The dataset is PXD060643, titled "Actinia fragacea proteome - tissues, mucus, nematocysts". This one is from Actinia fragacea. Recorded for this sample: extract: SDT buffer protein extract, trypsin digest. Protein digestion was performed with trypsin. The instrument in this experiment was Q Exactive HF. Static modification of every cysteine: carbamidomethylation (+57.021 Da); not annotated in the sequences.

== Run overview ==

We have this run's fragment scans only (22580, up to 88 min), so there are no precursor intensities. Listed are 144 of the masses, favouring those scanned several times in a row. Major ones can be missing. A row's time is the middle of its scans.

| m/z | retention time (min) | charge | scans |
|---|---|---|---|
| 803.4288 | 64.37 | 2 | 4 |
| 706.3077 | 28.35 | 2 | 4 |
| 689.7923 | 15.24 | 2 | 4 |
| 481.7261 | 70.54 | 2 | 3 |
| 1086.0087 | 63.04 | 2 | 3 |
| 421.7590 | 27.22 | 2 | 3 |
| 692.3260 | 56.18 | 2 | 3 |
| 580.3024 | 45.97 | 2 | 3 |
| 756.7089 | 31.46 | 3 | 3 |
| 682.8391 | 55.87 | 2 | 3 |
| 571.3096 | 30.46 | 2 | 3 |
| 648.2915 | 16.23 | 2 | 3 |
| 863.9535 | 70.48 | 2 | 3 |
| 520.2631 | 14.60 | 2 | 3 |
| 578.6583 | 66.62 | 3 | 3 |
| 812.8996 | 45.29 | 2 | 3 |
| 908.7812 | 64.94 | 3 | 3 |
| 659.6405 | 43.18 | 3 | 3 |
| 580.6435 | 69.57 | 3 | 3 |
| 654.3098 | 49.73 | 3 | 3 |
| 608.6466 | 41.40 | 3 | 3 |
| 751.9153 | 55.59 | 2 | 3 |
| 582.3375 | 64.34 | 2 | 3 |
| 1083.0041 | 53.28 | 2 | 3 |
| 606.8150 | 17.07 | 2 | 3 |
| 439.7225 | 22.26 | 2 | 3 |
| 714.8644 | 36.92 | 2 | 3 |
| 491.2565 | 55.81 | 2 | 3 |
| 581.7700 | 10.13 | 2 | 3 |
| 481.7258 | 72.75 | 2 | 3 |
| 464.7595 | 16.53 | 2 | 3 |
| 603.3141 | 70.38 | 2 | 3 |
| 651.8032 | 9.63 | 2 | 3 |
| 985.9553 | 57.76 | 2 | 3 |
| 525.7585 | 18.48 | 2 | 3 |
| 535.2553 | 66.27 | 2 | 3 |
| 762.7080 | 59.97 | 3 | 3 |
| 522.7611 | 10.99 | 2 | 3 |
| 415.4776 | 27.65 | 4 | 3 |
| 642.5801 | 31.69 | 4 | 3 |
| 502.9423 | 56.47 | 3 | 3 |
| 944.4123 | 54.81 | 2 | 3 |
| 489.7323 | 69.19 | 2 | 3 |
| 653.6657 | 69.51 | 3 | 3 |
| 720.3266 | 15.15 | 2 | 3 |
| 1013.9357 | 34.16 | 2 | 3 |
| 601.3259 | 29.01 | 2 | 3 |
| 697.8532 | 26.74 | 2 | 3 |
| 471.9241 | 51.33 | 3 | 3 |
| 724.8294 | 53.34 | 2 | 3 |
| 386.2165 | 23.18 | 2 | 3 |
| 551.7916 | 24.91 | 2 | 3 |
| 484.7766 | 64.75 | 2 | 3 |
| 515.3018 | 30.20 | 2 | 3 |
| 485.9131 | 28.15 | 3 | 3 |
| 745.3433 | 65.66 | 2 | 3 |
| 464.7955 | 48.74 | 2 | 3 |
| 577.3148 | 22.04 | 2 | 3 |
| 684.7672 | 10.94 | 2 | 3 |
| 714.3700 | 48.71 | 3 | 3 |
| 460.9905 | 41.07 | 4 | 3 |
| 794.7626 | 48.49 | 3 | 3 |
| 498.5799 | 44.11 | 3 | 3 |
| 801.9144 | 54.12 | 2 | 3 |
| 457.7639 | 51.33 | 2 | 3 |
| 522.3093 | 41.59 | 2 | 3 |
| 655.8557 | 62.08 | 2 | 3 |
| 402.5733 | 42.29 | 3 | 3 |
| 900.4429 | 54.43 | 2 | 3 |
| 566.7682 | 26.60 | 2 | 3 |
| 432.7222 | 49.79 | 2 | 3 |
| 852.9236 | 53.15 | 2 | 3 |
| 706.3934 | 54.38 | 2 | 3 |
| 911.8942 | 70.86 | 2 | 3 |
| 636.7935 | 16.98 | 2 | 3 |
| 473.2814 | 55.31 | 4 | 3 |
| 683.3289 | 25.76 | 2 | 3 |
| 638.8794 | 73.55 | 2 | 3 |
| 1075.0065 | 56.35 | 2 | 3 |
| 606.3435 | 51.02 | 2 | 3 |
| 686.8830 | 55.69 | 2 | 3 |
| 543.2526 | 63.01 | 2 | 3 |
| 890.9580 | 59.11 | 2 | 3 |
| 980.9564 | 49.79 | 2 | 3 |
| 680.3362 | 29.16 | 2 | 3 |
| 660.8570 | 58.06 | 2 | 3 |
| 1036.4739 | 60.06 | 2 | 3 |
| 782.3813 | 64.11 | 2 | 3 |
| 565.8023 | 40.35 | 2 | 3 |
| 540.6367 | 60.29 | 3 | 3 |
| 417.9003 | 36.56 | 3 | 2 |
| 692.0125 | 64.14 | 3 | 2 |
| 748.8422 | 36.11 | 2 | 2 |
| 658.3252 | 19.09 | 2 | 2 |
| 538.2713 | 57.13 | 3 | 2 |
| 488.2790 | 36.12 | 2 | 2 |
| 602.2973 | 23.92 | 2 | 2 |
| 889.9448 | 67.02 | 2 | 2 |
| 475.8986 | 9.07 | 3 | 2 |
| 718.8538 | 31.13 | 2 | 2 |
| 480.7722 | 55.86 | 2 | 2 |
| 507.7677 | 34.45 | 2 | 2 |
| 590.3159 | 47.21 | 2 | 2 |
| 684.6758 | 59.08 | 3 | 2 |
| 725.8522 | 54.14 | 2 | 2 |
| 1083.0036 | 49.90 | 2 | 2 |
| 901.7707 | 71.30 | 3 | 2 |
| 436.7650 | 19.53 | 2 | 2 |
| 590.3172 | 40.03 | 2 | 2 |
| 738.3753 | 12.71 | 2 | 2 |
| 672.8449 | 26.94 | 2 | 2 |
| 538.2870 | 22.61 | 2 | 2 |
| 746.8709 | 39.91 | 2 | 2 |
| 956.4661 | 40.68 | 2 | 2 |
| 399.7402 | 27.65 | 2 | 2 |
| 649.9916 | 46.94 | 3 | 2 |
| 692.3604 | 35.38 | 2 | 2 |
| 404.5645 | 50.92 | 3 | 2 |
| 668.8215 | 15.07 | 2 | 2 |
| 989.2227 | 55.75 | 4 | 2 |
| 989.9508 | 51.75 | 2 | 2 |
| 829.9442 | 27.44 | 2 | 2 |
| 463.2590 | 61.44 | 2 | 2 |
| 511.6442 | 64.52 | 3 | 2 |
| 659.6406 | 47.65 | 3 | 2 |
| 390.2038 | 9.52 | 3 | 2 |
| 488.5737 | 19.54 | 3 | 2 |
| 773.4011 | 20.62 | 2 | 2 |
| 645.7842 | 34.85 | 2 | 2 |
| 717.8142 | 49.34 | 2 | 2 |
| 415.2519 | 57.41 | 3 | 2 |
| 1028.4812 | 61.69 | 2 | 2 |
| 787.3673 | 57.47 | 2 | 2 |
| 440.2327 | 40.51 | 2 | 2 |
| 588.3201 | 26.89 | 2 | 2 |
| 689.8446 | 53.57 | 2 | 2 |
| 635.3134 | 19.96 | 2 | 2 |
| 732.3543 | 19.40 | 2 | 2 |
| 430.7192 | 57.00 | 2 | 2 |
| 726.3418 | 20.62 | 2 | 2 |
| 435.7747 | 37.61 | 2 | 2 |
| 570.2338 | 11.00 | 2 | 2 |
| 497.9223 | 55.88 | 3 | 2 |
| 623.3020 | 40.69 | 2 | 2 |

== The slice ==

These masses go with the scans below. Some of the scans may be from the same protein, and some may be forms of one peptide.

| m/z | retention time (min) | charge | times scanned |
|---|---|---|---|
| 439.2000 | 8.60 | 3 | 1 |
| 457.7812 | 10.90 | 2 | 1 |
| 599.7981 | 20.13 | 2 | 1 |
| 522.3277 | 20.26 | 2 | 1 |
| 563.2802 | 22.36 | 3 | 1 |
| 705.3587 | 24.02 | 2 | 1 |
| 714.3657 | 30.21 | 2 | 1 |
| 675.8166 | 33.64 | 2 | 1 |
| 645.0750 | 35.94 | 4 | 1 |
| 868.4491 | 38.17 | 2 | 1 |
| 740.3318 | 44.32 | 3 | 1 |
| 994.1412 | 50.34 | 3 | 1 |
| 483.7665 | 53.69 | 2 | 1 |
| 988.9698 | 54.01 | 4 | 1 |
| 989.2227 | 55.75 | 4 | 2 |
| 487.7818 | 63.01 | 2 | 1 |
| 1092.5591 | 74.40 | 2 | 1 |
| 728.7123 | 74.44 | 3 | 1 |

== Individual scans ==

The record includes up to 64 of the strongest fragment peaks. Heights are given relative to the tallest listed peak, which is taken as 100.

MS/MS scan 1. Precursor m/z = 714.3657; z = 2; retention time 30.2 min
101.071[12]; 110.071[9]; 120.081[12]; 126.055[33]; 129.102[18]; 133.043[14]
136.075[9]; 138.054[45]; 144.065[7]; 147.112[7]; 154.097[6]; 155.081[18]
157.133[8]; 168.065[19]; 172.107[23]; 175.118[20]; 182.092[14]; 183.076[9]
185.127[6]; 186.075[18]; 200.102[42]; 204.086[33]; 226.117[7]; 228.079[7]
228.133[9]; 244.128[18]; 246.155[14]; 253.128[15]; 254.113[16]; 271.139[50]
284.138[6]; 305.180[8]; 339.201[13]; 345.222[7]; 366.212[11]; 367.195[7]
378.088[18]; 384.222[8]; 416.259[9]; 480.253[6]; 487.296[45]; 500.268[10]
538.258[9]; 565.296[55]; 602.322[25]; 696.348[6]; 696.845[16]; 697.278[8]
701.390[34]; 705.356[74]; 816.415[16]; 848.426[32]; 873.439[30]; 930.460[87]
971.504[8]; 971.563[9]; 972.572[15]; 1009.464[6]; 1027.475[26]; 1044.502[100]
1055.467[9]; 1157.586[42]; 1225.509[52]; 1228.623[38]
Call: QAALNGGDVDAAVAR
Confidence: very high
Assigned peaks:
101.071[12] <a1>; 110.071[9] <none>; 120.081[12] <none>; 126.055[33] <none>; 129.102[18] <none>; 133.043[14] <none>
136.075[9] <none>; 138.054[45] <none>; 144.065[7] <none>; 147.112[7] <none>; 154.097[6] <none>; 155.081[18] <none>
157.133[8] <internal AL-CO>; 168.065[19] <none>; 172.107[23] <a2>; 175.118[20] <y1>; 182.092[14] <b2-H2O>; 183.076[9] <b2-NH3>
185.127[6] <internal AL>; 186.075[18] <none>; 200.102[42] <b2>; 204.086[33] <none>; 226.117[7] <none>; 228.079[7] <none>
228.133[9] <internal LN>; 244.128[18] <none>; 246.155[14] <y2>; 253.128[15] <b3-H2O>; 254.113[16] <b3-NH3>; 271.139[50] <b3>
284.138[6] <none>; 305.180[8] <none>; 339.201[13] <none>; 345.222[7] <y3>; 366.212[11] <b4-H2O>; 367.195[7] <b4-NH3>
378.088[18] <none>; 384.222[8] <b4>; 416.259[9] <y4>; 480.253[6] <b5-H2O>; 487.296[45] <y5>; 500.268[10] <none>
538.258[9] <b6-NH3>; 565.296[55] <none>; 602.322[25] <y6>; 696.348[6] <none>; 696.845[16] <none>; 697.278[8] <none>
701.390[34] <y7>; 705.356[74] <p-H2O^2+>; 816.415[16] <y8>; 848.426[32] <none>; 873.439[30] <y9>; 930.460[87] <y10>
971.504[8] <none>; 971.563[9] <none>; 972.572[15] <none>; 1009.464[6] <none>; 1027.475[26] <y11-NH3>; 1044.502[100] <y11>
1055.467[9] <none>; 1157.586[42] <y12>; 1225.509[52] <none>; 1228.623[38] <y13>

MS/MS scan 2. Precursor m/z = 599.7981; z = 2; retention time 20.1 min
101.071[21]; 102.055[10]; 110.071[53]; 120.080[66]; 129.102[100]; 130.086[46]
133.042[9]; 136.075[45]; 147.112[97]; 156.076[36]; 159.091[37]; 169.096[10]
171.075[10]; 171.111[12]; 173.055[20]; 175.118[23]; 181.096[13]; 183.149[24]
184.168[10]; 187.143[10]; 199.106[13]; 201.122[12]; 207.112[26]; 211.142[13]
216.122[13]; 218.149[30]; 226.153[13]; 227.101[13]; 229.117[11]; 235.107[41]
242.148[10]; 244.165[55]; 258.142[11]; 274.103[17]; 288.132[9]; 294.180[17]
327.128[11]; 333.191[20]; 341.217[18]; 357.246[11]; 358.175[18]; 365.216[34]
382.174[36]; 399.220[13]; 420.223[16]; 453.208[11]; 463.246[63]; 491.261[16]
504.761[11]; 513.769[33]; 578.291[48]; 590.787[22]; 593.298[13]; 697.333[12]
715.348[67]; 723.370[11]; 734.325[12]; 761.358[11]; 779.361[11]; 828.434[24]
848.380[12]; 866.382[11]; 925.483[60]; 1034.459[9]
Call: GDTPLHSASWK
Confidence: very high
Assigned peaks:
101.071[21] <none>; 102.055[10] <none>; 110.071[53] <imm(H)>; 120.080[66] <none>; 129.102[100] <y1-H2O>; 130.086[46] <y1-NH3>
133.042[9] <none>; 136.075[45] <none>; 147.112[97] <y1>; 156.076[36] <none>; 159.091[37] <imm(W)>; 169.096[10] <none>
171.075[10] <none>; 171.111[12] <internal TP-CO>; 173.055[20] <b2>; 175.118[23] <none>; 181.096[13] <internal TP-H2O>; 183.149[24] <internal PL-CO>
184.168[10] <none>; 187.143[10] <none>; 199.106[13] <internal TP>; 201.122[12] <none>; 207.112[26] <none>; 211.142[13] <internal PL>
216.122[13] <none>; 218.149[30] <none>; 226.153[13] <none>; 227.101[13] <none>; 229.117[11] <none>; 235.107[41] <none>
242.148[10] <none>; 244.165[55] <none>; 258.142[11] <none>; 274.103[17] <b3>; 288.132[9] <none>; 294.180[17] <none>
327.128[11] <none>; 333.191[20] <y2>; 341.217[18] <none>; 357.246[11] <none>; 358.175[18] <y6^2+>; 365.216[34] <none>
382.174[36] <none>; 399.220[13] <none>; 420.223[16] <y3>; 453.208[11] <none>; 463.246[63] <y8^2+>; 491.261[16] <y4>
504.761[11] <y9-H2O^2+>; 513.769[33] <y9^2+>; 578.291[48] <y5>; 590.787[22] <p-H2O^2+>; 593.298[13] <internal PLHSAS>; 697.333[12] <y6-H2O>
715.348[67] <y6>; 723.370[11] <none>; 734.325[12] <none>; 761.358[11] <b8-H2O>; 779.361[11] <b8>; 828.434[24] <y7>
848.380[12] <b9-H2O>; 866.382[11] <none>; 925.483[60] <y8>; 1034.459[9] <b10-H2O>

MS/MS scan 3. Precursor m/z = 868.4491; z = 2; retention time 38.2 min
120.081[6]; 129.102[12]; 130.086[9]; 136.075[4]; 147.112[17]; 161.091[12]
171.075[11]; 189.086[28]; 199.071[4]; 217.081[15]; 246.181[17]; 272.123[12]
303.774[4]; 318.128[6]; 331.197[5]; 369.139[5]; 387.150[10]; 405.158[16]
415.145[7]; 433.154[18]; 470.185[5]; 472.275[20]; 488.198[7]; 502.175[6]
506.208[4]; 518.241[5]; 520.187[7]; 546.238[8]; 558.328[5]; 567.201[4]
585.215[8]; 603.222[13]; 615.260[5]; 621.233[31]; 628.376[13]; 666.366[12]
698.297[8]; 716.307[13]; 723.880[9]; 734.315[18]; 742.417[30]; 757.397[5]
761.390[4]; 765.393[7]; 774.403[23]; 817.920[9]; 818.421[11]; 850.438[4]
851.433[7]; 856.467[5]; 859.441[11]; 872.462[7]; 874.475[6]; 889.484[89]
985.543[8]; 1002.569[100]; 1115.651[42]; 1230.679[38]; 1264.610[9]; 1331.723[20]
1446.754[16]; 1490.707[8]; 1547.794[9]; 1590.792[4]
Call: unassigned

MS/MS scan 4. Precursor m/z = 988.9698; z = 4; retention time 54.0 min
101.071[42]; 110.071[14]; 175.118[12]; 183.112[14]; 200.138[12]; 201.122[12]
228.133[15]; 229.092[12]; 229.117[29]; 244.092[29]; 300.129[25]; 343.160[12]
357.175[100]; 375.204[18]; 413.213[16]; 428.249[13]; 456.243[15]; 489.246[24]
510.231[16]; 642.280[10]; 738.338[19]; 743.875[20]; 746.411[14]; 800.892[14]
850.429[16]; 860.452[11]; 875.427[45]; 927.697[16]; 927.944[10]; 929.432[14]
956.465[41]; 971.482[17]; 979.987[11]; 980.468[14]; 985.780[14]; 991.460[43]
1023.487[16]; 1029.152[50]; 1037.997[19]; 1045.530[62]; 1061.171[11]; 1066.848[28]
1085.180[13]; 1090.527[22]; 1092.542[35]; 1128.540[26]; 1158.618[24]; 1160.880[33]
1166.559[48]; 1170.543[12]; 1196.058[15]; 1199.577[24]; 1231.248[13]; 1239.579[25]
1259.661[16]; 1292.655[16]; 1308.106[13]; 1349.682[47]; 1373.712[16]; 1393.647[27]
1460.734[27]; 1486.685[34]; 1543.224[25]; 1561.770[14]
Call: IDQVNNAIIWGNHSSTQYPDVNHGTVTM(ox)N(-nh3)GSEVSIR
Confidence: very low
Assigned peaks:
101.071[42] <imm(Q)>; 110.071[14] <imm(H)>; 175.118[12] <y1>; 183.112[14] <none>; 200.138[12] <none>; 201.122[12] <a2>
228.133[15] <none>; 229.092[12] <none>; 229.117[29] <b2>; 244.092[29] <none>; 300.129[25] <none>; 343.160[12] <none>
357.175[100] <b3>; 375.204[18] <none>; 413.213[16] <none>; 428.249[13] <none>; 456.243[15] <b4>; 489.246[24] <none>
510.231[16] <none>; 642.280[10] <none>; 738.338[19] <b7-NH3>; 743.875[20] <none>; 746.411[14] <none>; 800.892[14] <y15^2+>
850.429[16] <y16^2+>; 860.452[11] <none>; 875.427[45] <none>; 927.697[16] <none>; 927.944[10] <none>; 929.432[14] <y26^3+>
956.465[41] <y18^2+>; 971.482[17] <none>; 979.987[11] <none>; 980.468[14] <none>; 985.780[14] <none>; 991.460[43] <y9>
1023.487[16] <none>; 1029.152[50] <y28^3+>; 1037.997[19] <y19^2+>; 1045.530[62] <none>; 1061.171[11] <none>; 1066.848[28] <y29^3+>
1085.180[13] <none>; 1090.527[22] <y30^3+>; 1092.542[35] <none>; 1128.540[26] <y31^3+>; 1158.618[24] <none>; 1160.880[33] <none>
1166.559[48] <y32^3+>; 1170.543[12] <none>; 1196.058[15] <y22^2+>; 1199.577[24] <y33^3+>; 1231.248[13] <none>; 1239.579[25] <y23^2+>
1259.661[16] <none>; 1292.655[16] <none>; 1308.106[13] <y24^2+>; 1349.682[47] <none>; 1373.712[16] <none>; 1393.647[27] <y26^2+>
1460.734[27] <none>; 1486.685[34] <none>; 1543.224[25] <y28^2+>; 1561.770[14] <none>

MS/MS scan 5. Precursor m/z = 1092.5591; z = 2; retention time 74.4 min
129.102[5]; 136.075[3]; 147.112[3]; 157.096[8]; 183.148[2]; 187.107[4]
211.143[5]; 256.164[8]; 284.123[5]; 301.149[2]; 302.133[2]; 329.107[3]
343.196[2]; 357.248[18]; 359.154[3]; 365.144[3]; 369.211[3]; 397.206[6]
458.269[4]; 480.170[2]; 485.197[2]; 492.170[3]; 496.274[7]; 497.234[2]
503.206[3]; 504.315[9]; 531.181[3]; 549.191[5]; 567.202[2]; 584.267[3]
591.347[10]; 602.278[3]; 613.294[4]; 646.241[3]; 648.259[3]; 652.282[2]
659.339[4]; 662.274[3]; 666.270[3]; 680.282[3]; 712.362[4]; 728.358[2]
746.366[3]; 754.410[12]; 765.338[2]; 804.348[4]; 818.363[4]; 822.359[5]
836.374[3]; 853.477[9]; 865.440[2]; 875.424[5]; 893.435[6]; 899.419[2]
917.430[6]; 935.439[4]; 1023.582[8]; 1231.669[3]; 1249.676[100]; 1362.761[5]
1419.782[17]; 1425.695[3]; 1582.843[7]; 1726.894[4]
Call: GVVSDGSYGIPEGIVYSFPIK
Confidence: very high
Assigned peaks:
129.102[5] <a2>; 136.075[3] <imm(Y)>; 147.112[3] <y1>; 157.096[8] <b2>; 183.148[2] <internal IP-CO>; 187.107[4] <internal VS>
211.143[5] <internal IP>; 256.164[8] <b3>; 284.123[5] <internal PEG>; 301.149[2] <none>; 302.133[2] <internal VSD>; 329.107[3] <none>
343.196[2] <b4>; 357.248[18] <y3>; 359.154[3] <internal VSDG>; 365.144[3] <internal GSYG>; 369.211[3] <none>; 397.206[6] <internal GIPE>
458.269[4] <none>; 480.170[2] <none>; 485.197[2] <none>; 492.170[3] <none>; 496.274[7] <internal PEGIV>; 497.234[2] <b6-H2O>
503.206[3] <none>; 504.315[9] <y4>; 531.181[3] <none>; 549.191[5] <none>; 567.202[2] <none>; 584.267[3] <b7-H2O>
591.347[10] <y5>; 602.278[3] <b7>; 613.294[4] <none>; 646.241[3] <none>; 648.259[3] <none>; 652.282[2] <none>
659.339[4] <internal PEGIVY>; 662.274[3] <none>; 666.270[3] <none>; 680.282[3] <none>; 712.362[4] <none>; 728.358[2] <none>
746.366[3] <none>; 754.410[12] <y6>; 765.338[2] <b8>; 804.348[4] <b9-H2O>; 818.363[4] <none>; 822.359[5] <b9>
836.374[3] <none>; 853.477[9] <y7>; 865.440[2] <none>; 875.424[5] <none>; 893.435[6] <none>; 899.419[2] <none>
917.430[6] <b10-H2O>; 935.439[4] <b10>; 1023.582[8] <y9>; 1231.669[3] <y11-H2O>; 1249.676[100] <y11>; 1362.761[5] <y12>
1419.782[17] <y13>; 1425.695[3] <none>; 1582.843[7] <y14>; 1726.894[4] <y16>

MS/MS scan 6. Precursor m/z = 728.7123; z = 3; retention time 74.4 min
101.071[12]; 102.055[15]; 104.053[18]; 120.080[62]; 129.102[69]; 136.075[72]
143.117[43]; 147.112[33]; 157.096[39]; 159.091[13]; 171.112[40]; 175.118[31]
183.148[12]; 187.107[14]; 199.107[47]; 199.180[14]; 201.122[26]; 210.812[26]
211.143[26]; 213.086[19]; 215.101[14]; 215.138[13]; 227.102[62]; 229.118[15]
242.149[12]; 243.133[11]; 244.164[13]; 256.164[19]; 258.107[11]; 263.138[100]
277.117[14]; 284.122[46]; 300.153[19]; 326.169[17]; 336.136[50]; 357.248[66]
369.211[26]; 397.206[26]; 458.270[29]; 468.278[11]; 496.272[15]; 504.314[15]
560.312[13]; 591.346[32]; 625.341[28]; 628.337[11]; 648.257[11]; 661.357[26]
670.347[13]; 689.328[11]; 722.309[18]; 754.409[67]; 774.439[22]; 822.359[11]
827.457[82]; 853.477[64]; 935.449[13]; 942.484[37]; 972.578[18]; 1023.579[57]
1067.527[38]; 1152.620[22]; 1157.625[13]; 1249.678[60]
Same neutral mass as scan 5, at another charge and at about the same time. The peaks in common include scan 5's y1, y3, y4, y5, y6, y7, y9 and y11.
Call: GVVSDGSYGIPEGIVYSFPIK
Confidence: very high
Assigned peaks:
101.071[12] <none>; 102.055[15] <imm(E)>; 104.053[18] <none>; 120.080[62] <imm(F)>; 129.102[69] <a2>; 136.075[72] <imm(Y)>
143.117[43] <none>; 147.112[33] <y1>; 157.096[39] <b2>; 159.091[13] <none>; 171.112[40] <none>; 175.118[31] <none>
183.148[12] <none>; 187.107[14] <none>; 199.107[47] <none>; 199.180[14] <none>; 201.122[26] <none>; 210.812[26] <none>
211.143[26] <none>; 213.086[19] <none>; 215.101[14] <none>; 215.138[13] <none>; 227.102[62] <none>; 229.118[15] <none>
242.149[12] <none>; 243.133[11] <none>; 244.164[13] <none>; 256.164[19] <b3>; 258.107[11] <none>; 263.138[100] <none>
277.117[14] <none>; 284.122[46] <internal PEG>; 300.153[19] <internal EGI>; 326.169[17] <none>; 336.136[50] <none>; 357.248[66] <y3>
369.211[26] <none>; 397.206[26] <internal GIPE>; 458.270[29] <none>; 468.278[11] <none>; 496.272[15] <internal PEGIV>; 504.314[15] <y4>
560.312[13] <none>; 591.346[32] <y5>; 625.341[28] <y11^2+>; 628.337[11] <none>; 648.257[11] <none>; 661.357[26] <none>
670.347[13] <none>; 689.328[11] <none>; 722.309[18] <none>; 754.409[67] <y6>; 774.439[22] <none>; 822.359[11] <b9>
827.457[82] <none>; 853.477[64] <y7>; 935.449[13] <b10>; 942.484[37] <none>; 972.578[18] <none>; 1023.579[57] <y9>
1067.527[38] <none>; 1152.620[22] <y10>; 1157.625[13] <none>; 1249.678[60] <y11>

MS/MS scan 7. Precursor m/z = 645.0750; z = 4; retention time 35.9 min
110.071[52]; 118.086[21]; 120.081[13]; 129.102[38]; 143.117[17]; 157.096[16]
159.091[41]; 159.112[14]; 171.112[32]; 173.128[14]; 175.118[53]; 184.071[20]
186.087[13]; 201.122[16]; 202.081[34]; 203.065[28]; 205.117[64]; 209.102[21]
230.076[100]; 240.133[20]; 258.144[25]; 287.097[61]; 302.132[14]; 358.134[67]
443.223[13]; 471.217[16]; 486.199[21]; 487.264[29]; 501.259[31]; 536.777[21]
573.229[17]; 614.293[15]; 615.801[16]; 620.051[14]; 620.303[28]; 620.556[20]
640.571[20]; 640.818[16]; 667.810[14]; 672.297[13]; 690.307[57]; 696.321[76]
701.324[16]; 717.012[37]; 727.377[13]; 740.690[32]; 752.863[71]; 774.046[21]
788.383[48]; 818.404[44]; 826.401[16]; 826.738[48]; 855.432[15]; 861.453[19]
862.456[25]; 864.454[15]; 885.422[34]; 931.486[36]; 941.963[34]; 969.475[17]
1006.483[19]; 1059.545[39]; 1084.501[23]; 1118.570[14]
Call: VGTVAHEIGHALGFYHEQSRPDR as its M+1 isotope
Confidence: very high
Assigned peaks:
110.071[52] <imm(H)>; 118.086[21] <none>; 120.081[13] <imm(F)>; 129.102[38] <a2>; 143.117[17] <none>; 157.096[16] <b2>
159.091[41] <none>; 159.112[14] <none>; 171.112[32] <none>; 173.128[14] <none>; 175.118[53] <y1>; 184.071[20] <none>
186.087[13] <none>; 201.122[16] <none>; 202.081[34] <none>; 203.065[28] <none>; 205.117[64] <none>; 209.102[21] <none>
230.076[100] <none>; 240.133[20] <b3-H2O>; 258.144[25] <b3>; 287.097[61] <none>; 302.132[14] <none>; 358.134[67] <none>
443.223[13] <none>; 471.217[16] <none>; 486.199[21] <none>; 487.264[29] <none>; 501.259[31] <b10^2+>; 536.777[21] <b11^2+>
573.229[17] <none>; 614.293[15] <none>; 615.801[16] <none>; 620.051[14] <y22^4+>; 620.303[28] <y22^4+ iso1>; 620.556[20] <y22^4+ iso2>
640.571[20] <none>; 640.818[16] <none>; 667.810[14] <y10^2+>; 672.297[13] <none>; 690.307[57] <none>; 696.321[76] <y11^2+>
701.324[16] <none>; 717.012[37] <y18^3+>; 727.377[13] <none>; 740.690[32] <y19^3+>; 752.863[71] <y12^2+>; 774.046[21] <none>
788.383[48] <y13^2+>; 818.404[44] <none>; 826.401[16] <y22^3+>; 826.738[48] <y22^3+ iso1>; 855.432[15] <none>; 861.453[19] <none>
862.456[25] <none>; 864.454[15] <b9>; 885.422[34] <y15^2+>; 931.486[36] <none>; 941.963[34] <y16^2+>; 969.475[17] <none>
1006.483[19] <y17^2+>; 1059.545[39] <none>; 1084.501[23] <none>; 1118.570[14] <none>

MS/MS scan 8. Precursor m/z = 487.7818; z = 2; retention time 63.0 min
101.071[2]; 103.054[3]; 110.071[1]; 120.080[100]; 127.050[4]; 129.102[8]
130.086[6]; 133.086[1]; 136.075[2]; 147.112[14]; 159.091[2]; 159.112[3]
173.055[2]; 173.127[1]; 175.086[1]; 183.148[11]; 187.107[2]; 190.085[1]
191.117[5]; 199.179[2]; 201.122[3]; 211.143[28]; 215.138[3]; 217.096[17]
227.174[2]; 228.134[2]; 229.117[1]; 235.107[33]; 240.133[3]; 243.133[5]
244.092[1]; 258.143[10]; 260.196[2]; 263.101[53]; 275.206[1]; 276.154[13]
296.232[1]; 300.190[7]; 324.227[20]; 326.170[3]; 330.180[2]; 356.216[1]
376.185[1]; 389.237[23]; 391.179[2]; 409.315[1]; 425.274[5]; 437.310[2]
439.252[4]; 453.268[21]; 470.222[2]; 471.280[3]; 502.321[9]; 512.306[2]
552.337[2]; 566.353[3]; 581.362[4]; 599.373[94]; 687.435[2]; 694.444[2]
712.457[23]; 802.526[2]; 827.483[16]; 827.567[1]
Call: DFLPELLK
Confidence: moderate
Assigned peaks:
101.071[2] <none>; 103.054[3] <none>; 110.071[1] <none>; 120.080[100] <imm(F)>; 127.050[4] <none>; 129.102[8] <y1-H2O>
130.086[6] <y1-NH3>; 133.086[1] <none>; 136.075[2] <none>; 147.112[14] <y1>; 159.091[2] <none>; 159.112[3] <none>
173.055[2] <none>; 173.127[1] <none>; 175.086[1] <none>; 183.148[11] <internal LP-CO>; 187.107[2] <none>; 190.085[1] <none>
191.117[5] <none>; 199.179[2] <internal LL-CO>; 201.122[3] <none>; 211.143[28] <internal LP>; 215.138[3] <internal EL-CO>; 217.096[17] <none>
227.174[2] <internal LL>; 228.134[2] <none>; 229.117[1] <none>; 235.107[33] <a2>; 240.133[3] <none>; 243.133[5] <internal EL>
244.092[1] <none>; 258.143[10] <none>; 260.196[2] <y2>; 263.101[53] <b2>; 275.206[1] <none>; 276.154[13] <none>
296.232[1] <none>; 300.190[7] <y5^2+>; 324.227[20] <none>; 326.170[3] <none>; 330.180[2] <none>; 356.216[1] <internal ELL>
376.185[1] <b3>; 389.237[23] <none>; 391.179[2] <none>; 409.315[1] <none>; 425.274[5] <none>; 437.310[2] <none>
439.252[4] <none>; 453.268[21] <internal LPEL>; 470.222[2] <none>; 471.280[3] <none>; 502.321[9] <y4>; 512.306[2] <none>
552.337[2] <none>; 566.353[3] <none>; 581.362[4] <y5-H2O>; 599.373[94] <y5>; 687.435[2] <none>; 694.444[2] <y6-H2O>
712.457[23] <y6>; 802.526[2] <none>; 827.483[16] <none>; 827.567[1] <none>

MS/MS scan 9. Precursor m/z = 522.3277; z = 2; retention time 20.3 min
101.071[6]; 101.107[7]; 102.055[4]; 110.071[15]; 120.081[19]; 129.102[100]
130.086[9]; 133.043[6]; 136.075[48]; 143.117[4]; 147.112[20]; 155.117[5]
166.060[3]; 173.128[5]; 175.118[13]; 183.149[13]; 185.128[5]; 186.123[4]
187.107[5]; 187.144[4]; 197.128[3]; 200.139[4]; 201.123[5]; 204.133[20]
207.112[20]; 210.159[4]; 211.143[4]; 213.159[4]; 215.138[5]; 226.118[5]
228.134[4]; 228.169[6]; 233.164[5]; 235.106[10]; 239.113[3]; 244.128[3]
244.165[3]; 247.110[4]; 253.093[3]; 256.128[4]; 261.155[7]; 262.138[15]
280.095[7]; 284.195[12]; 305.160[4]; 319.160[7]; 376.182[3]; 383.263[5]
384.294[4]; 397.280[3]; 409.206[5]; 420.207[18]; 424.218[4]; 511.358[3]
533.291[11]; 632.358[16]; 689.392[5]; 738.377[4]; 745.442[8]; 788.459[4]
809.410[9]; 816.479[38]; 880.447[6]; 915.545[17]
Call: KIAVVLTDGK
Confidence: very high
Assigned peaks:
101.071[6] <none>; 101.107[7] <a1>; 102.055[4] <none>; 110.071[15] <none>; 120.081[19] <none>; 129.102[100] <y1-H2O>
130.086[9] <y1-NH3>; 133.043[6] <none>; 136.075[48] <none>; 143.117[4] <none>; 147.112[20] <y1>; 155.117[5] <none>
166.060[3] <none>; 173.128[5] <none>; 175.118[13] <none>; 183.149[13] <none>; 185.128[5] <none>; 186.123[4] <y2-H2O>
187.107[5] <y2-NH3>; 187.144[4] <none>; 197.128[3] <none>; 200.139[4] <none>; 201.123[5] <none>; 204.133[20] <y2>
207.112[20] <none>; 210.159[4] <none>; 211.143[4] <none>; 213.159[4] <none>; 215.138[5] <none>; 226.118[5] <none>
228.134[4] <none>; 228.169[6] <none>; 233.164[5] <none>; 235.106[10] <none>; 239.113[3] <none>; 244.128[3] <none>
244.165[3] <none>; 247.110[4] <none>; 253.093[3] <none>; 256.128[4] <none>; 261.155[7] <none>; 262.138[15] <none>
280.095[7] <none>; 284.195[12] <internal IAV>; 305.160[4] <none>; 319.160[7] <y3>; 376.182[3] <none>; 383.263[5] <internal IAVV>
384.294[4] <none>; 397.280[3] <none>; 409.206[5] <none>; 420.207[18] <y4>; 424.218[4] <none>; 511.358[3] <b5>
533.291[11] <y5>; 632.358[16] <y6>; 689.392[5] <none>; 738.377[4] <none>; 745.442[8] <none>; 788.459[4] <none>
809.410[9] <none>; 816.479[38] <none>; 880.447[6] <none>; 915.545[17] <y9>

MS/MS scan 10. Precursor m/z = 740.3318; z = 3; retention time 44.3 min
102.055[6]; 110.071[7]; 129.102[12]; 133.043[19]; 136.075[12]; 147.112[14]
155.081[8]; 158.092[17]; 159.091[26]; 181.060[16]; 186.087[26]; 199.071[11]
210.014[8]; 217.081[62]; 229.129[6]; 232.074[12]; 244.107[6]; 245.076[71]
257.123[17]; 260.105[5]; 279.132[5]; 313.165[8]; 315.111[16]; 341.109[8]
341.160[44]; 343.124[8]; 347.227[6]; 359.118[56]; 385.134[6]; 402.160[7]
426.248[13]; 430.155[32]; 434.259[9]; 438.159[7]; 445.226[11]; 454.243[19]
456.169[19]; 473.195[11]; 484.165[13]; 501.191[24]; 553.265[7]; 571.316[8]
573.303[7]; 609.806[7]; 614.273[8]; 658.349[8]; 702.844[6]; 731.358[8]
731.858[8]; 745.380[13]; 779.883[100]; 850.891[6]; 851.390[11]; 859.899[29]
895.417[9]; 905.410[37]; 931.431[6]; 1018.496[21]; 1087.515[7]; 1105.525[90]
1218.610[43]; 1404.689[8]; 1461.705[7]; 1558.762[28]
Call: unknown

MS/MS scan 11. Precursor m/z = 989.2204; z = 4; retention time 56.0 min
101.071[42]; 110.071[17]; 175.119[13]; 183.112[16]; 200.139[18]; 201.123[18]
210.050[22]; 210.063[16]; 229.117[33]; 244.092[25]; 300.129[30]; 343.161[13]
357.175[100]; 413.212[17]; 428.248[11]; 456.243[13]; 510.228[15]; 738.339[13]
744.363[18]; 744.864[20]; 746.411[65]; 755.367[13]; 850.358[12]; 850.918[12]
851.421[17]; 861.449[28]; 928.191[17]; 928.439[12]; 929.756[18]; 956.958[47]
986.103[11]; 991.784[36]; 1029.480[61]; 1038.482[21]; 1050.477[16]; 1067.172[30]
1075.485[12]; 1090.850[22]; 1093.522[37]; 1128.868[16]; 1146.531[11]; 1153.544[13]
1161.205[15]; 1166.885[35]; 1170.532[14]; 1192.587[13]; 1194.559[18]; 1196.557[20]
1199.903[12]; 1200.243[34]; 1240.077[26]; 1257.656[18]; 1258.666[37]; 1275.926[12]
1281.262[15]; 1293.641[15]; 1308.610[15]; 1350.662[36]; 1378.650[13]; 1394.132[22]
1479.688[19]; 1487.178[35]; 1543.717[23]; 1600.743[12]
Call: IDQVNNAIIWGNHSSTQYPDVNHGTVTMNGSEVSIR
Confidence: high
Assigned peaks:
101.071[42] <imm(Q)>; 110.071[17] <imm(H)>; 175.119[13] <y1>; 183.112[16] <none>; 200.139[18] <none>; 201.123[18] <a2>
210.050[22] <none>; 210.063[16] <none>; 229.117[33] <b2>; 244.092[25] <internal DQ>; 300.129[30] <internal NNA>; 343.161[13] <internal DQV>
357.175[100] <b3>; 413.212[17] <internal NNAI>; 428.248[11] <a4>; 456.243[13] <b4>; 510.228[15] <none>; 738.339[13] <b7-NH3>
744.363[18] <y14^2+>; 744.864[20] <y14^2+ iso1>; 746.411[65] <none>; 755.367[13] <b7>; 850.358[12] <none>; 850.918[12] <y16^2+>
851.421[17] <b8-NH3>; 861.449[28] <none>; 928.191[17] <none>; 928.439[12] <none>; 929.756[18] <y26^3+>; 956.958[47] <y18^2+>
986.103[11] <none>; 991.784[36] <y27^3+>; 1029.480[61] <y28^3+>; 1038.482[21] <y19^2+>; 1050.477[16] <none>; 1067.172[30] <y29^3+>
1075.485[12] <none>; 1090.850[22] <y30^3+>; 1093.522[37] <y10>; 1128.868[16] <y31^3+>; 1146.531[11] <none>; 1153.544[13] <none>
1161.205[15] <none>; 1166.885[35] <y32^3+>; 1170.532[14] <none>; 1192.587[13] <y11>; 1194.559[18] <none>; 1196.557[20] <y22^2+>
1199.903[12] <y33^3+>; 1200.243[34] <y33^3+ iso1>; 1240.077[26] <y23^2+>; 1257.656[18] <none>; 1258.666[37] <none>; 1275.926[12] <none>
1281.262[15] <none>; 1293.641[15] <y12>; 1308.610[15] <y24^2+>; 1350.662[36] <y13>; 1378.650[13] <none>; 1394.132[22] <y26^2+>
1479.688[19] <none>; 1487.178[35] <y27^2+>; 1543.717[23] <y28^2+>; 1600.743[12] <none>

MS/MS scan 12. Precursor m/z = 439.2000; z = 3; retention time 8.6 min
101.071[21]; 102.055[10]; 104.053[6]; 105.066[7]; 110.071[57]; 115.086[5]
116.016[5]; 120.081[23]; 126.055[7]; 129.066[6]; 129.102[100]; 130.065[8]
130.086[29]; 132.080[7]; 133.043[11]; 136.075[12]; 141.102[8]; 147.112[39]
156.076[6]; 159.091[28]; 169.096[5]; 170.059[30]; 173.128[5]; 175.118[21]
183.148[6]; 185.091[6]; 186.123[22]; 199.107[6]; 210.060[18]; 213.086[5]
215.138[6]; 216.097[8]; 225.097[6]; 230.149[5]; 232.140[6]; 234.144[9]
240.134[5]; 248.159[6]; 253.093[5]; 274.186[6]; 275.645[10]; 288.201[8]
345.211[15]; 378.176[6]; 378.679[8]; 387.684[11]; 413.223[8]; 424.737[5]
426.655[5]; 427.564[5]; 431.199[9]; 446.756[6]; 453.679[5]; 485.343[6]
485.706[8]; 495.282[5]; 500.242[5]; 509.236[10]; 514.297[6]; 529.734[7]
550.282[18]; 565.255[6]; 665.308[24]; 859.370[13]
Call: WAAQGGHTECAK
Confidence: high
Assigned peaks:
101.071[21] <imm(Q)>; 102.055[10] <imm(E)>; 104.053[6] <none>; 105.066[7] <none>; 110.071[57] <imm(H)>; 115.086[5] <none>
116.016[5] <none>; 120.081[23] <none>; 126.055[7] <none>; 129.066[6] <none>; 129.102[100] <y1-H2O>; 130.065[8] <none>
130.086[29] <y1-NH3>; 132.080[7] <none>; 133.043[11] <imm(C(cam))>; 136.075[12] <none>; 141.102[8] <none>; 147.112[39] <y1>
156.076[6] <none>; 159.091[28] <imm(W)>; 169.096[5] <none>; 170.059[30] <none>; 173.128[5] <none>; 175.118[21] <none>
183.148[6] <none>; 185.091[6] <none>; 186.123[22] <none>; 199.107[6] <none>; 210.060[18] <none>; 213.086[5] <none>
215.138[6] <none>; 216.097[8] <none>; 225.097[6] <none>; 230.149[5] <none>; 232.140[6] <none>; 234.144[9] <none>
240.134[5] <none>; 248.159[6] <none>; 253.093[5] <none>; 274.186[6] <none>; 275.645[10] <none>; 288.201[8] <none>
345.211[15] <none>; 378.176[6] <y3>; 378.679[8] <none>; 387.684[11] <none>; 413.223[8] <none>; 424.737[5] <none>
426.655[5] <none>; 427.564[5] <none>; 431.199[9] <none>; 446.756[6] <none>; 453.679[5] <none>; 485.343[6] <none>
485.706[8] <y9-NH3^2+>; 495.282[5] <none>; 500.242[5] <none>; 509.236[10] <none>; 514.297[6] <none>; 529.734[7] <y10^2+>
550.282[18] <none>; 565.255[6] <y11^2+>; 665.308[24] <none>; 859.370[13] <y8>

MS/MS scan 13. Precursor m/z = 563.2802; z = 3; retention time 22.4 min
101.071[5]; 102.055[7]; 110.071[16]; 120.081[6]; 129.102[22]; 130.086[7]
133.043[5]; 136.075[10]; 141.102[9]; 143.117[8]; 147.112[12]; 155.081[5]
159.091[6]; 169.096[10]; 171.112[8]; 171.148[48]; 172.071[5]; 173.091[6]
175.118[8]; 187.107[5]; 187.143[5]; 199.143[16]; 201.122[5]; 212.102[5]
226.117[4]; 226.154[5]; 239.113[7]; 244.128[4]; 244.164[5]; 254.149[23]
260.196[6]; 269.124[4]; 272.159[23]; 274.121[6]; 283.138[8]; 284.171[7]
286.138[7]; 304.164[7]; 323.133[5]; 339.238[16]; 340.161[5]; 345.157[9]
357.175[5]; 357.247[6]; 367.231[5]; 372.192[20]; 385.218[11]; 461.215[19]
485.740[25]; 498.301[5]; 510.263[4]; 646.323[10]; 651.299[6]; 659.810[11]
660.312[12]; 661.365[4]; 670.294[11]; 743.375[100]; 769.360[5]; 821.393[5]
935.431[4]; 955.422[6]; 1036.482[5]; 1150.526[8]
Call: VVGNPANTNCYITHK
Confidence: very high
Assigned peaks:
101.071[5] <none>; 102.055[7] <none>; 110.071[16] <imm(H)>; 120.081[6] <none>; 129.102[22] <y1-H2O>; 130.086[7] <y1-NH3>
133.043[5] <imm(C(cam))>; 136.075[10] <imm(Y)>; 141.102[9] <none>; 143.117[8] <none>; 147.112[12] <y1>; 155.081[5] <none>
159.091[6] <none>; 169.096[10] <none>; 171.112[8] <none>; 171.148[48] <a2>; 172.071[5] <none>; 173.091[6] <none>
175.118[8] <none>; 187.107[5] <none>; 187.143[5] <none>; 199.143[16] <b2>; 201.122[5] <none>; 212.102[5] <none>
226.117[4] <none>; 226.154[5] <none>; 239.113[7] <none>; 244.128[4] <none>; 244.164[5] <none>; 254.149[23] <none>
260.196[6] <none>; 269.124[4] <internal GNP>; 272.159[23] <none>; 274.121[6] <none>; 283.138[8] <internal NPA>; 284.171[7] <y2>
286.138[7] <none>; 304.164[7] <none>; 323.133[5] <none>; 339.238[16] <none>; 340.161[5] <internal GNPA>; 345.157[9] <none>
357.175[5] <none>; 357.247[6] <none>; 367.231[5] <none>; 372.192[20] <none>; 385.218[11] <y3>; 461.215[19] <none>
485.740[25] <none>; 498.301[5] <y4>; 510.263[4] <none>; 646.323[10] <none>; 651.299[6] <y11-NH3^2+>; 659.810[11] <y11^2+>
660.312[12] <y11^2+ iso1>; 661.365[4] <y5>; 670.294[11] <none>; 743.375[100] <none>; 769.360[5] <none>; 821.393[5] <y6>
935.431[4] <y7>; 955.422[6] <none>; 1036.482[5] <y8>; 1150.526[8] <y9>

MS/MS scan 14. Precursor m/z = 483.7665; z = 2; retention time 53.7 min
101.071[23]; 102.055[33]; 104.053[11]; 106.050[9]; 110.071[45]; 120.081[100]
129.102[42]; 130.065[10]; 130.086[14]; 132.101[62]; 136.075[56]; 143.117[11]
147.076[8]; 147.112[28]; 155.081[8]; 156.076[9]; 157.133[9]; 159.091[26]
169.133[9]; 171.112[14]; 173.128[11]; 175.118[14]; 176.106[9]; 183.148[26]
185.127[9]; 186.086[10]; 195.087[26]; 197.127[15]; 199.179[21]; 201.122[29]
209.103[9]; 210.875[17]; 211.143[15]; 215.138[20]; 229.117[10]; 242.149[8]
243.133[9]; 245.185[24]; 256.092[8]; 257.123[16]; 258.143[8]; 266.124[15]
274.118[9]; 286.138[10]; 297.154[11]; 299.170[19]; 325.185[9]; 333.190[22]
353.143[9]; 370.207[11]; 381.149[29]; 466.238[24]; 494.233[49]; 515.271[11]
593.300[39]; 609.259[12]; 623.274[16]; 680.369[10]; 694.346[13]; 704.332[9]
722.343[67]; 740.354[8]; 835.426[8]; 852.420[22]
Call: GHADIVELL
Confidence: very high
Assigned peaks:
101.071[23] <none>; 102.055[33] <imm(E)>; 104.053[11] <none>; 106.050[9] <none>; 110.071[45] <imm(H)>; 120.081[100] <none>
129.102[42] <none>; 130.065[10] <none>; 130.086[14] <none>; 132.101[62] <y1>; 136.075[56] <none>; 143.117[11] <none>
147.076[8] <none>; 147.112[28] <none>; 155.081[8] <none>; 156.076[9] <none>; 157.133[9] <none>; 159.091[26] <none>
169.133[9] <none>; 171.112[14] <none>; 173.128[11] <none>; 175.118[14] <none>; 176.106[9] <none>; 183.148[26] <none>
185.127[9] <none>; 186.086[10] <none>; 195.087[26] <b2>; 197.127[15] <none>; 199.179[21] <none>; 201.122[29] <none>
209.103[9] <none>; 210.875[17] <none>; 211.143[15] <none>; 215.138[20] <none>; 229.117[10] <none>; 242.149[8] <none>
243.133[9] <none>; 245.185[24] <y2>; 256.092[8] <none>; 257.123[16] <none>; 258.143[8] <none>; 266.124[15] <b3>
274.118[9] <none>; 286.138[10] <none>; 297.154[11] <b6^2+>; 299.170[19] <none>; 325.185[9] <none>; 333.190[22] <none>
353.143[9] <none>; 370.207[11] <none>; 381.149[29] <b4>; 466.238[24] <a5>; 494.233[49] <b5>; 515.271[11] <none>
593.300[39] <b6>; 609.259[12] <none>; 623.274[16] <none>; 680.369[10] <none>; 694.346[13] <a7>; 704.332[9] <b7-H2O>
722.343[67] <b7>; 740.354[8] <none>; 835.426[8] <b8>; 852.420[22] <none>

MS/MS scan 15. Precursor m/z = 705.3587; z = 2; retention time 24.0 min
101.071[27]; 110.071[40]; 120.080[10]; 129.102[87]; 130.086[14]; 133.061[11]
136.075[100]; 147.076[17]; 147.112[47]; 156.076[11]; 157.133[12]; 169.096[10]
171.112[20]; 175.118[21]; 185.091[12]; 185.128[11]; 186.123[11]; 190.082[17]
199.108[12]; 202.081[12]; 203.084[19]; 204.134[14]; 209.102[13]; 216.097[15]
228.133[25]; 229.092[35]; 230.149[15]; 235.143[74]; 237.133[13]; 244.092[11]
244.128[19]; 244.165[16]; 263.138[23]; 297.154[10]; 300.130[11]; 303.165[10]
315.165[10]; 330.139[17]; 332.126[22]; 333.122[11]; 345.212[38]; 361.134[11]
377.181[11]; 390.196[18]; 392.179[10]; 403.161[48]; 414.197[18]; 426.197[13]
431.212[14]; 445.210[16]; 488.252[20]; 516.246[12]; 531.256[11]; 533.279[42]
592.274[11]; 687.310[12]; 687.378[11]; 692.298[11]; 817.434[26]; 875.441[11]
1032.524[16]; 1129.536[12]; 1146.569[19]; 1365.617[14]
Call: YVNSQIGSAVNEK as its M+1 isotope
Confidence: moderate
Assigned peaks:
101.071[27] <imm(Q)>; 110.071[40] <none>; 120.080[10] <none>; 129.102[87] <y1-H2O>; 130.086[14] <y1-NH3>; 133.061[11] <none>
136.075[100] <imm(Y)>; 147.076[17] <none>; 147.112[47] <y1>; 156.076[11] <none>; 157.133[12] <none>; 169.096[10] <none>
171.112[20] <none>; 175.118[21] <none>; 185.091[12] <none>; 185.128[11] <none>; 186.123[11] <none>; 190.082[17] <none>
199.108[12] <none>; 202.081[12] <none>; 203.084[19] <none>; 204.134[14] <none>; 209.102[13] <none>; 216.097[15] <internal GSA>
228.133[25] <none>; 229.092[35] <none>; 230.149[15] <none>; 235.143[74] <a2>; 237.133[13] <none>; 244.092[11] <none>
244.128[19] <none>; 244.165[16] <none>; 263.138[23] <b2>; 297.154[10] <none>; 300.130[11] <none>; 303.165[10] <none>
315.165[10] <y6-H2O^2+>; 330.139[17] <internal NSQ>; 332.126[22] <none>; 333.122[11] <none>; 345.212[38] <none>; 361.134[11] <none>
377.181[11] <b3>; 390.196[18] <y3>; 392.179[10] <none>; 403.161[48] <none>; 414.197[18] <internal AVNE>; 426.197[13] <none>
431.212[14] <none>; 445.210[16] <none>; 488.252[20] <none>; 516.246[12] <none>; 531.256[11] <none>; 533.279[42] <none>
592.274[11] <b5>; 687.310[12] <none>; 687.378[11] <none>; 692.298[11] <none>; 817.434[26] <y8>; 875.441[11] <none>
1032.524[16] <y10>; 1129.536[12] <y11-NH3>; 1146.569[19] <y11>; 1365.617[14] <none>

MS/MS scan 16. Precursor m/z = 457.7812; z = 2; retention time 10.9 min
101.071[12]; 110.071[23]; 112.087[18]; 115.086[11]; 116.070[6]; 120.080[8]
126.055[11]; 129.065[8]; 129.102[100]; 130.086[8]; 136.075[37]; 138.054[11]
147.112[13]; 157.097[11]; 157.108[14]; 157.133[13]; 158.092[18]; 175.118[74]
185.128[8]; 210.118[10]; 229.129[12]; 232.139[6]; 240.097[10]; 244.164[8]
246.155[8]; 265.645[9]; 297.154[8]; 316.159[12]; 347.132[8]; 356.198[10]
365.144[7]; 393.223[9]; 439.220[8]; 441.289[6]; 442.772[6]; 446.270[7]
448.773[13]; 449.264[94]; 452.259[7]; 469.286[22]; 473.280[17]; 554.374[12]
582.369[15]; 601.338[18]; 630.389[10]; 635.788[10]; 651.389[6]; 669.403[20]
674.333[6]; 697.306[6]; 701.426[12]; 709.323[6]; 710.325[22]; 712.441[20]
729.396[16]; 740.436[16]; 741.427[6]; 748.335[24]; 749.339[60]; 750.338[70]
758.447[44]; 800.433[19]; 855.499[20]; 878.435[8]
Call: RGAAIISAR
Confidence: very high
Assigned peaks:
101.071[12] <none>; 110.071[23] <none>; 112.087[18] <imm(R-NH3)>; 115.086[11] <none>; 116.070[6] <none>; 120.080[8] <none>
126.055[11] <none>; 129.065[8] <none>; 129.102[100] <none>; 130.086[8] <none>; 136.075[37] <none>; 138.054[11] <none>
147.112[13] <none>; 157.097[11] <none>; 157.108[14] <y1-H2O>; 157.133[13] <none>; 158.092[18] <y1-NH3>; 175.118[74] <y1>
185.128[8] <none>; 210.118[10] <none>; 229.129[12] <y2-NH3>; 232.139[6] <none>; 240.097[10] <none>; 244.164[8] <none>
246.155[8] <y2>; 265.645[9] <none>; 297.154[8] <none>; 316.159[12] <y3-NH3>; 347.132[8] <none>; 356.198[10] <b4>
365.144[7] <none>; 393.223[9] <none>; 439.220[8] <none>; 441.289[6] <a5>; 442.772[6] <none>; 446.270[7] <y4>
448.773[13] <p-H2O^2+>; 449.264[94] <p-NH3^2+>; 452.259[7] <b5-NH3>; 469.286[22] <b5>; 473.280[17] <none>; 554.374[12] <a6>
582.369[15] <b6>; 601.338[18] <none>; 630.389[10] <y6>; 635.788[10] <none>; 651.389[6] <b7-H2O>; 669.403[20] <b7>
674.333[6] <none>; 697.306[6] <none>; 701.426[12] <y7>; 709.323[6] <none>; 710.325[22] <none>; 712.441[20] <a8>
729.396[16] <none>; 740.436[16] <b8>; 741.427[6] <y8-NH3>; 748.335[24] <none>; 749.339[60] <none>; 750.338[70] <none>
758.447[44] <y8>; 800.433[19] <none>; 855.499[20] <none>; 878.435[8] <none>

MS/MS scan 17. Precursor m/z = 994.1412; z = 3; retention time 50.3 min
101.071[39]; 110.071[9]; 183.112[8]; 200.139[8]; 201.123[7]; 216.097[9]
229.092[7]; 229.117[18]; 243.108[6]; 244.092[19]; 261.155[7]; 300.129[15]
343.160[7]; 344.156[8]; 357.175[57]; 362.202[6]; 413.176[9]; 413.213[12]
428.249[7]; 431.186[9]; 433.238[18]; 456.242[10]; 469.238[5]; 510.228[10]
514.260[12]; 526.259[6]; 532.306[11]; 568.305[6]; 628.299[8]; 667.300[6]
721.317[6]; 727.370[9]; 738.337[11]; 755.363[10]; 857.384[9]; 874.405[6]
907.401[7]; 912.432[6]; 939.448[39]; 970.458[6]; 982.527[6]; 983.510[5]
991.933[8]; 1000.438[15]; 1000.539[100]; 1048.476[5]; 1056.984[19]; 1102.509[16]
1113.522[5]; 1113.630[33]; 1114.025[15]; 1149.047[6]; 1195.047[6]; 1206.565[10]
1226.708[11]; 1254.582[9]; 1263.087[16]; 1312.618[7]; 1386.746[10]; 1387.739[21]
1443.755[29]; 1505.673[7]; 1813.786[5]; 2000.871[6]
Against scan 11, the neutral mass is about 973.45 Da lighter. Recurring here: scan 11's b2, b3, b4 and b7. Shifted by that mass, divided by the ion's charge: that scan's y26^2+ to 907.401 (y17^2+ here), y27^2+ to 1000.438 (y18^2+ here), y28^2+ to 1056.984 (y19^2+ here).
Call: IDQVNNAIIWGNHSSTQYPDVNHGTVT
Confidence: very high
Assigned peaks:
101.071[39] <imm(Q)>; 110.071[9] <imm(H)>; 183.112[8] <none>; 200.139[8] <none>; 201.123[7] <a2>; 216.097[9] <none>
229.092[7] <none>; 229.117[18] <b2>; 243.108[6] <none>; 244.092[19] <none>; 261.155[7] <none>; 300.129[15] <internal NNA>
343.160[7] <internal DQV>; 344.156[8] <none>; 357.175[57] <b3>; 362.202[6] <none>; 413.176[9] <internal HSST>; 413.213[12] <internal NNAI>
428.249[7] <a4>; 431.186[9] <none>; 433.238[18] <none>; 456.242[10] <b4>; 469.238[5] <none>; 510.228[10] <none>
514.260[12] <y5>; 526.259[6] <none>; 532.306[11] <none>; 568.305[6] <none>; 628.299[8] <y6>; 667.300[6] <b6-NH3>
721.317[6] <none>; 727.370[9] <y7>; 738.337[11] <b7-NH3>; 755.363[10] <b7>; 857.384[9] <none>; 874.405[6] <none>
907.401[7] <y17^2+>; 912.432[6] <none>; 939.448[39] <y9>; 970.458[6] <none>; 982.527[6] <none>; 983.510[5] <none>
991.933[8] <y18-NH3^2+>; 1000.438[15] <y18^2+>; 1000.539[100] <none>; 1048.476[5] <y19-NH3^2+>; 1056.984[19] <y19^2+>; 1102.509[16] <y10>
1113.522[5] <y20^2+>; 1113.630[33] <none>; 1114.025[15] <none>; 1149.047[6] <y21^2+>; 1195.047[6] <none>; 1206.565[10] <none>
1226.708[11] <none>; 1254.582[9] <y23-NH3^2+>; 1263.087[16] <y23^2+>; 1312.618[7] <y24^2+>; 1386.746[10] <none>; 1387.739[21] <none>
1443.755[29] <none>; 1505.673[7] <y14>; 1813.786[5] <y17>; 2000.871[6] <none>

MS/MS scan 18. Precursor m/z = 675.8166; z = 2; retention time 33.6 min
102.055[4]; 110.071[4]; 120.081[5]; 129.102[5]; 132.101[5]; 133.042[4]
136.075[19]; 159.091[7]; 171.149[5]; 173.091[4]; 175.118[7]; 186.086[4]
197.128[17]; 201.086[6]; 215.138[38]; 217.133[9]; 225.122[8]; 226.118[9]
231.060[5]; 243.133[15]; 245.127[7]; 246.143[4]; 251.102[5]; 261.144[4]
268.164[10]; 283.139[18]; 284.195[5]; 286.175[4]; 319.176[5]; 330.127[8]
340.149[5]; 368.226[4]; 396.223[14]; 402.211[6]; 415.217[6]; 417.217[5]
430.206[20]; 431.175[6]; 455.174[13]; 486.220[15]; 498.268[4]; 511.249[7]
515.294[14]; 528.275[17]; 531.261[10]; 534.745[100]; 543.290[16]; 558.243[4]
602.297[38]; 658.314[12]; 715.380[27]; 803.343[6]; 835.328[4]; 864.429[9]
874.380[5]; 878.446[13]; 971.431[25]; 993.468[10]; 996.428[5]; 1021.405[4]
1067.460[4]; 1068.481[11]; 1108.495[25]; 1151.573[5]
Call: EIDDYLANNQR
Confidence: very high
Assigned peaks:
102.055[4] <a1>; 110.071[4] <none>; 120.081[5] <none>; 129.102[5] <none>; 132.101[5] <none>; 133.042[4] <none>
136.075[19] <imm(Y)>; 159.091[7] <none>; 171.149[5] <none>; 173.091[4] <none>; 175.118[7] <y1>; 186.086[4] <none>
197.128[17] <none>; 201.086[6] <none>; 215.138[38] <a2>; 217.133[9] <none>; 225.122[8] <b2-H2O>; 226.118[9] <none>
231.060[5] <none>; 243.133[15] <b2>; 245.127[7] <none>; 246.143[4] <none>; 251.102[5] <none>; 261.144[4] <none>
268.164[10] <none>; 283.139[18] <none>; 284.195[5] <none>; 286.175[4] <none>; 319.176[5] <none>; 330.127[8] <none>
340.149[5] <b3-H2O>; 368.226[4] <none>; 396.223[14] <none>; 402.211[6] <none>; 415.217[6] <none>; 417.217[5] <y3>
430.206[20] <none>; 431.175[6] <none>; 455.174[13] <b4-H2O>; 486.220[15] <none>; 498.268[4] <none>; 511.249[7] <none>
515.294[14] <none>; 528.275[17] <none>; 531.261[10] <y4>; 534.745[100] <none>; 543.290[16] <none>; 558.243[4] <none>
602.297[38] <y5>; 658.314[12] <none>; 715.380[27] <y6>; 803.343[6] <none>; 835.328[4] <none>; 864.429[9] <none>
874.380[5] <none>; 878.446[13] <y7>; 971.431[25] <none>; 993.468[10] <y8>; 996.428[5] <none>; 1021.405[4] <none>
1067.460[4] <none>; 1068.481[11] <none>; 1108.495[25] <y9>; 1151.573[5] <none>

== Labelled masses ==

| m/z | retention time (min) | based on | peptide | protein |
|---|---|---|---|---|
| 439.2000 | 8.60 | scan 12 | WAAQGGHTECAK | Osteoclast-stimulating factor 1 (A0A6P8I444) |
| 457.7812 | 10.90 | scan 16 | RGAAIISAR | Malate dehydrogenase (A0A6P8HEL0) |
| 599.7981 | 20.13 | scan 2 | GDTPLHSASWK | Osteoclast-stimulating factor 1 (A0A6P8I444) |
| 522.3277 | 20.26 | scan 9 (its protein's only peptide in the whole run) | KIAVVLTDGK | Uncharacterized protein LOC116301855 (A0A6P8IJF6) (rests on one peptide) |
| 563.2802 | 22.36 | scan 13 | VVGNPANTNCYITHK | Malate dehydrogenase (A0A6P8HEL0) |
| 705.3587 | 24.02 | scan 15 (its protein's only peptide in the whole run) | YVNSQIGSAVNEK as its M+1 isotope (uncertain) | Fibrocystin-L-like (A0A6P8I6T6), if the peptide is right (rests on one peptide) |
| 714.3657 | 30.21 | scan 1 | QAALNGGDVDAAVAR | Metalloendopeptidase (A0A6P8IHZ4) |
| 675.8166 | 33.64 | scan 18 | EIDDYLANNQR | Metalloendopeptidase (A0A6P8IHZ4) |
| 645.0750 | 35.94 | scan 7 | VGTVAHEIGHALGFYHEQSRPDR as its M+1 isotope | Metalloendopeptidase (A0A6P8IHZ4) |
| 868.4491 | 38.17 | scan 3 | unassigned | - |
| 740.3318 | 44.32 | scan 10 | unassigned | - |
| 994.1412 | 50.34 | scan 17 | IDQVNNAIIWGNHSSTQYPDVNHGTVT | Malate dehydrogenase (A0A6P8HEL0) |
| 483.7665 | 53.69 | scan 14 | GHADIVELL | Osteoclast-stimulating factor 1 (A0A6P8I444) |
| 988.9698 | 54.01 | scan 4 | IDQVNNAIIWGNHSSTQYPDVNHGTVTM(ox)N(-nh3)GSEVSIR (only a guess) | Malate dehydrogenase (A0A6P8HEL0), if the peptide is right |
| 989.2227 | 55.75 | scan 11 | IDQVNNAIIWGNHSSTQYPDVNHGTVTMNGSEVSIR | Malate dehydrogenase (A0A6P8HEL0) |
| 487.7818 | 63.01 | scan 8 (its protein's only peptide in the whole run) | DFLPELLK (uncertain) | Kelch-like protein 18 (A0A6P8IE05), if the peptide is right (rests on one peptide) |
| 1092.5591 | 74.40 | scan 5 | GVVSDGSYGIPEGIVYSFPIK | Malate dehydrogenase (A0A6P8HEL0) |
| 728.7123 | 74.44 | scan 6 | GVVSDGSYGIPEGIVYSFPIK | Malate dehydrogenase (A0A6P8HEL0) |

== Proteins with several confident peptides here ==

- Scans 1, 7 and 18: 3 peptides of Metalloendopeptidase (LOC116301401, A0A6P8IHZ4, Actinia tenebrosa). These scans cover residues 46-60, 76-86 and 146-168 of its 315 residues.
- Scans 2, 12 and 14: 3 peptides of Osteoclast-stimulating factor 1 (LOC116295876, A0A6P8I444, Actinia tenebrosa). These scans cover residues 117-128 and 145-164 of its 212 residues.
- Scans 5, 6, 11, 13, 16 and 17: 5 peptides of Malate dehydrogenase (LOC116288374, A0A6P8HEL0, Actinia tenebrosa). These scans cover residues 128-142, 175-210, 230-238 and 270-290 of its 333 residues. Scan 4 may belong here too.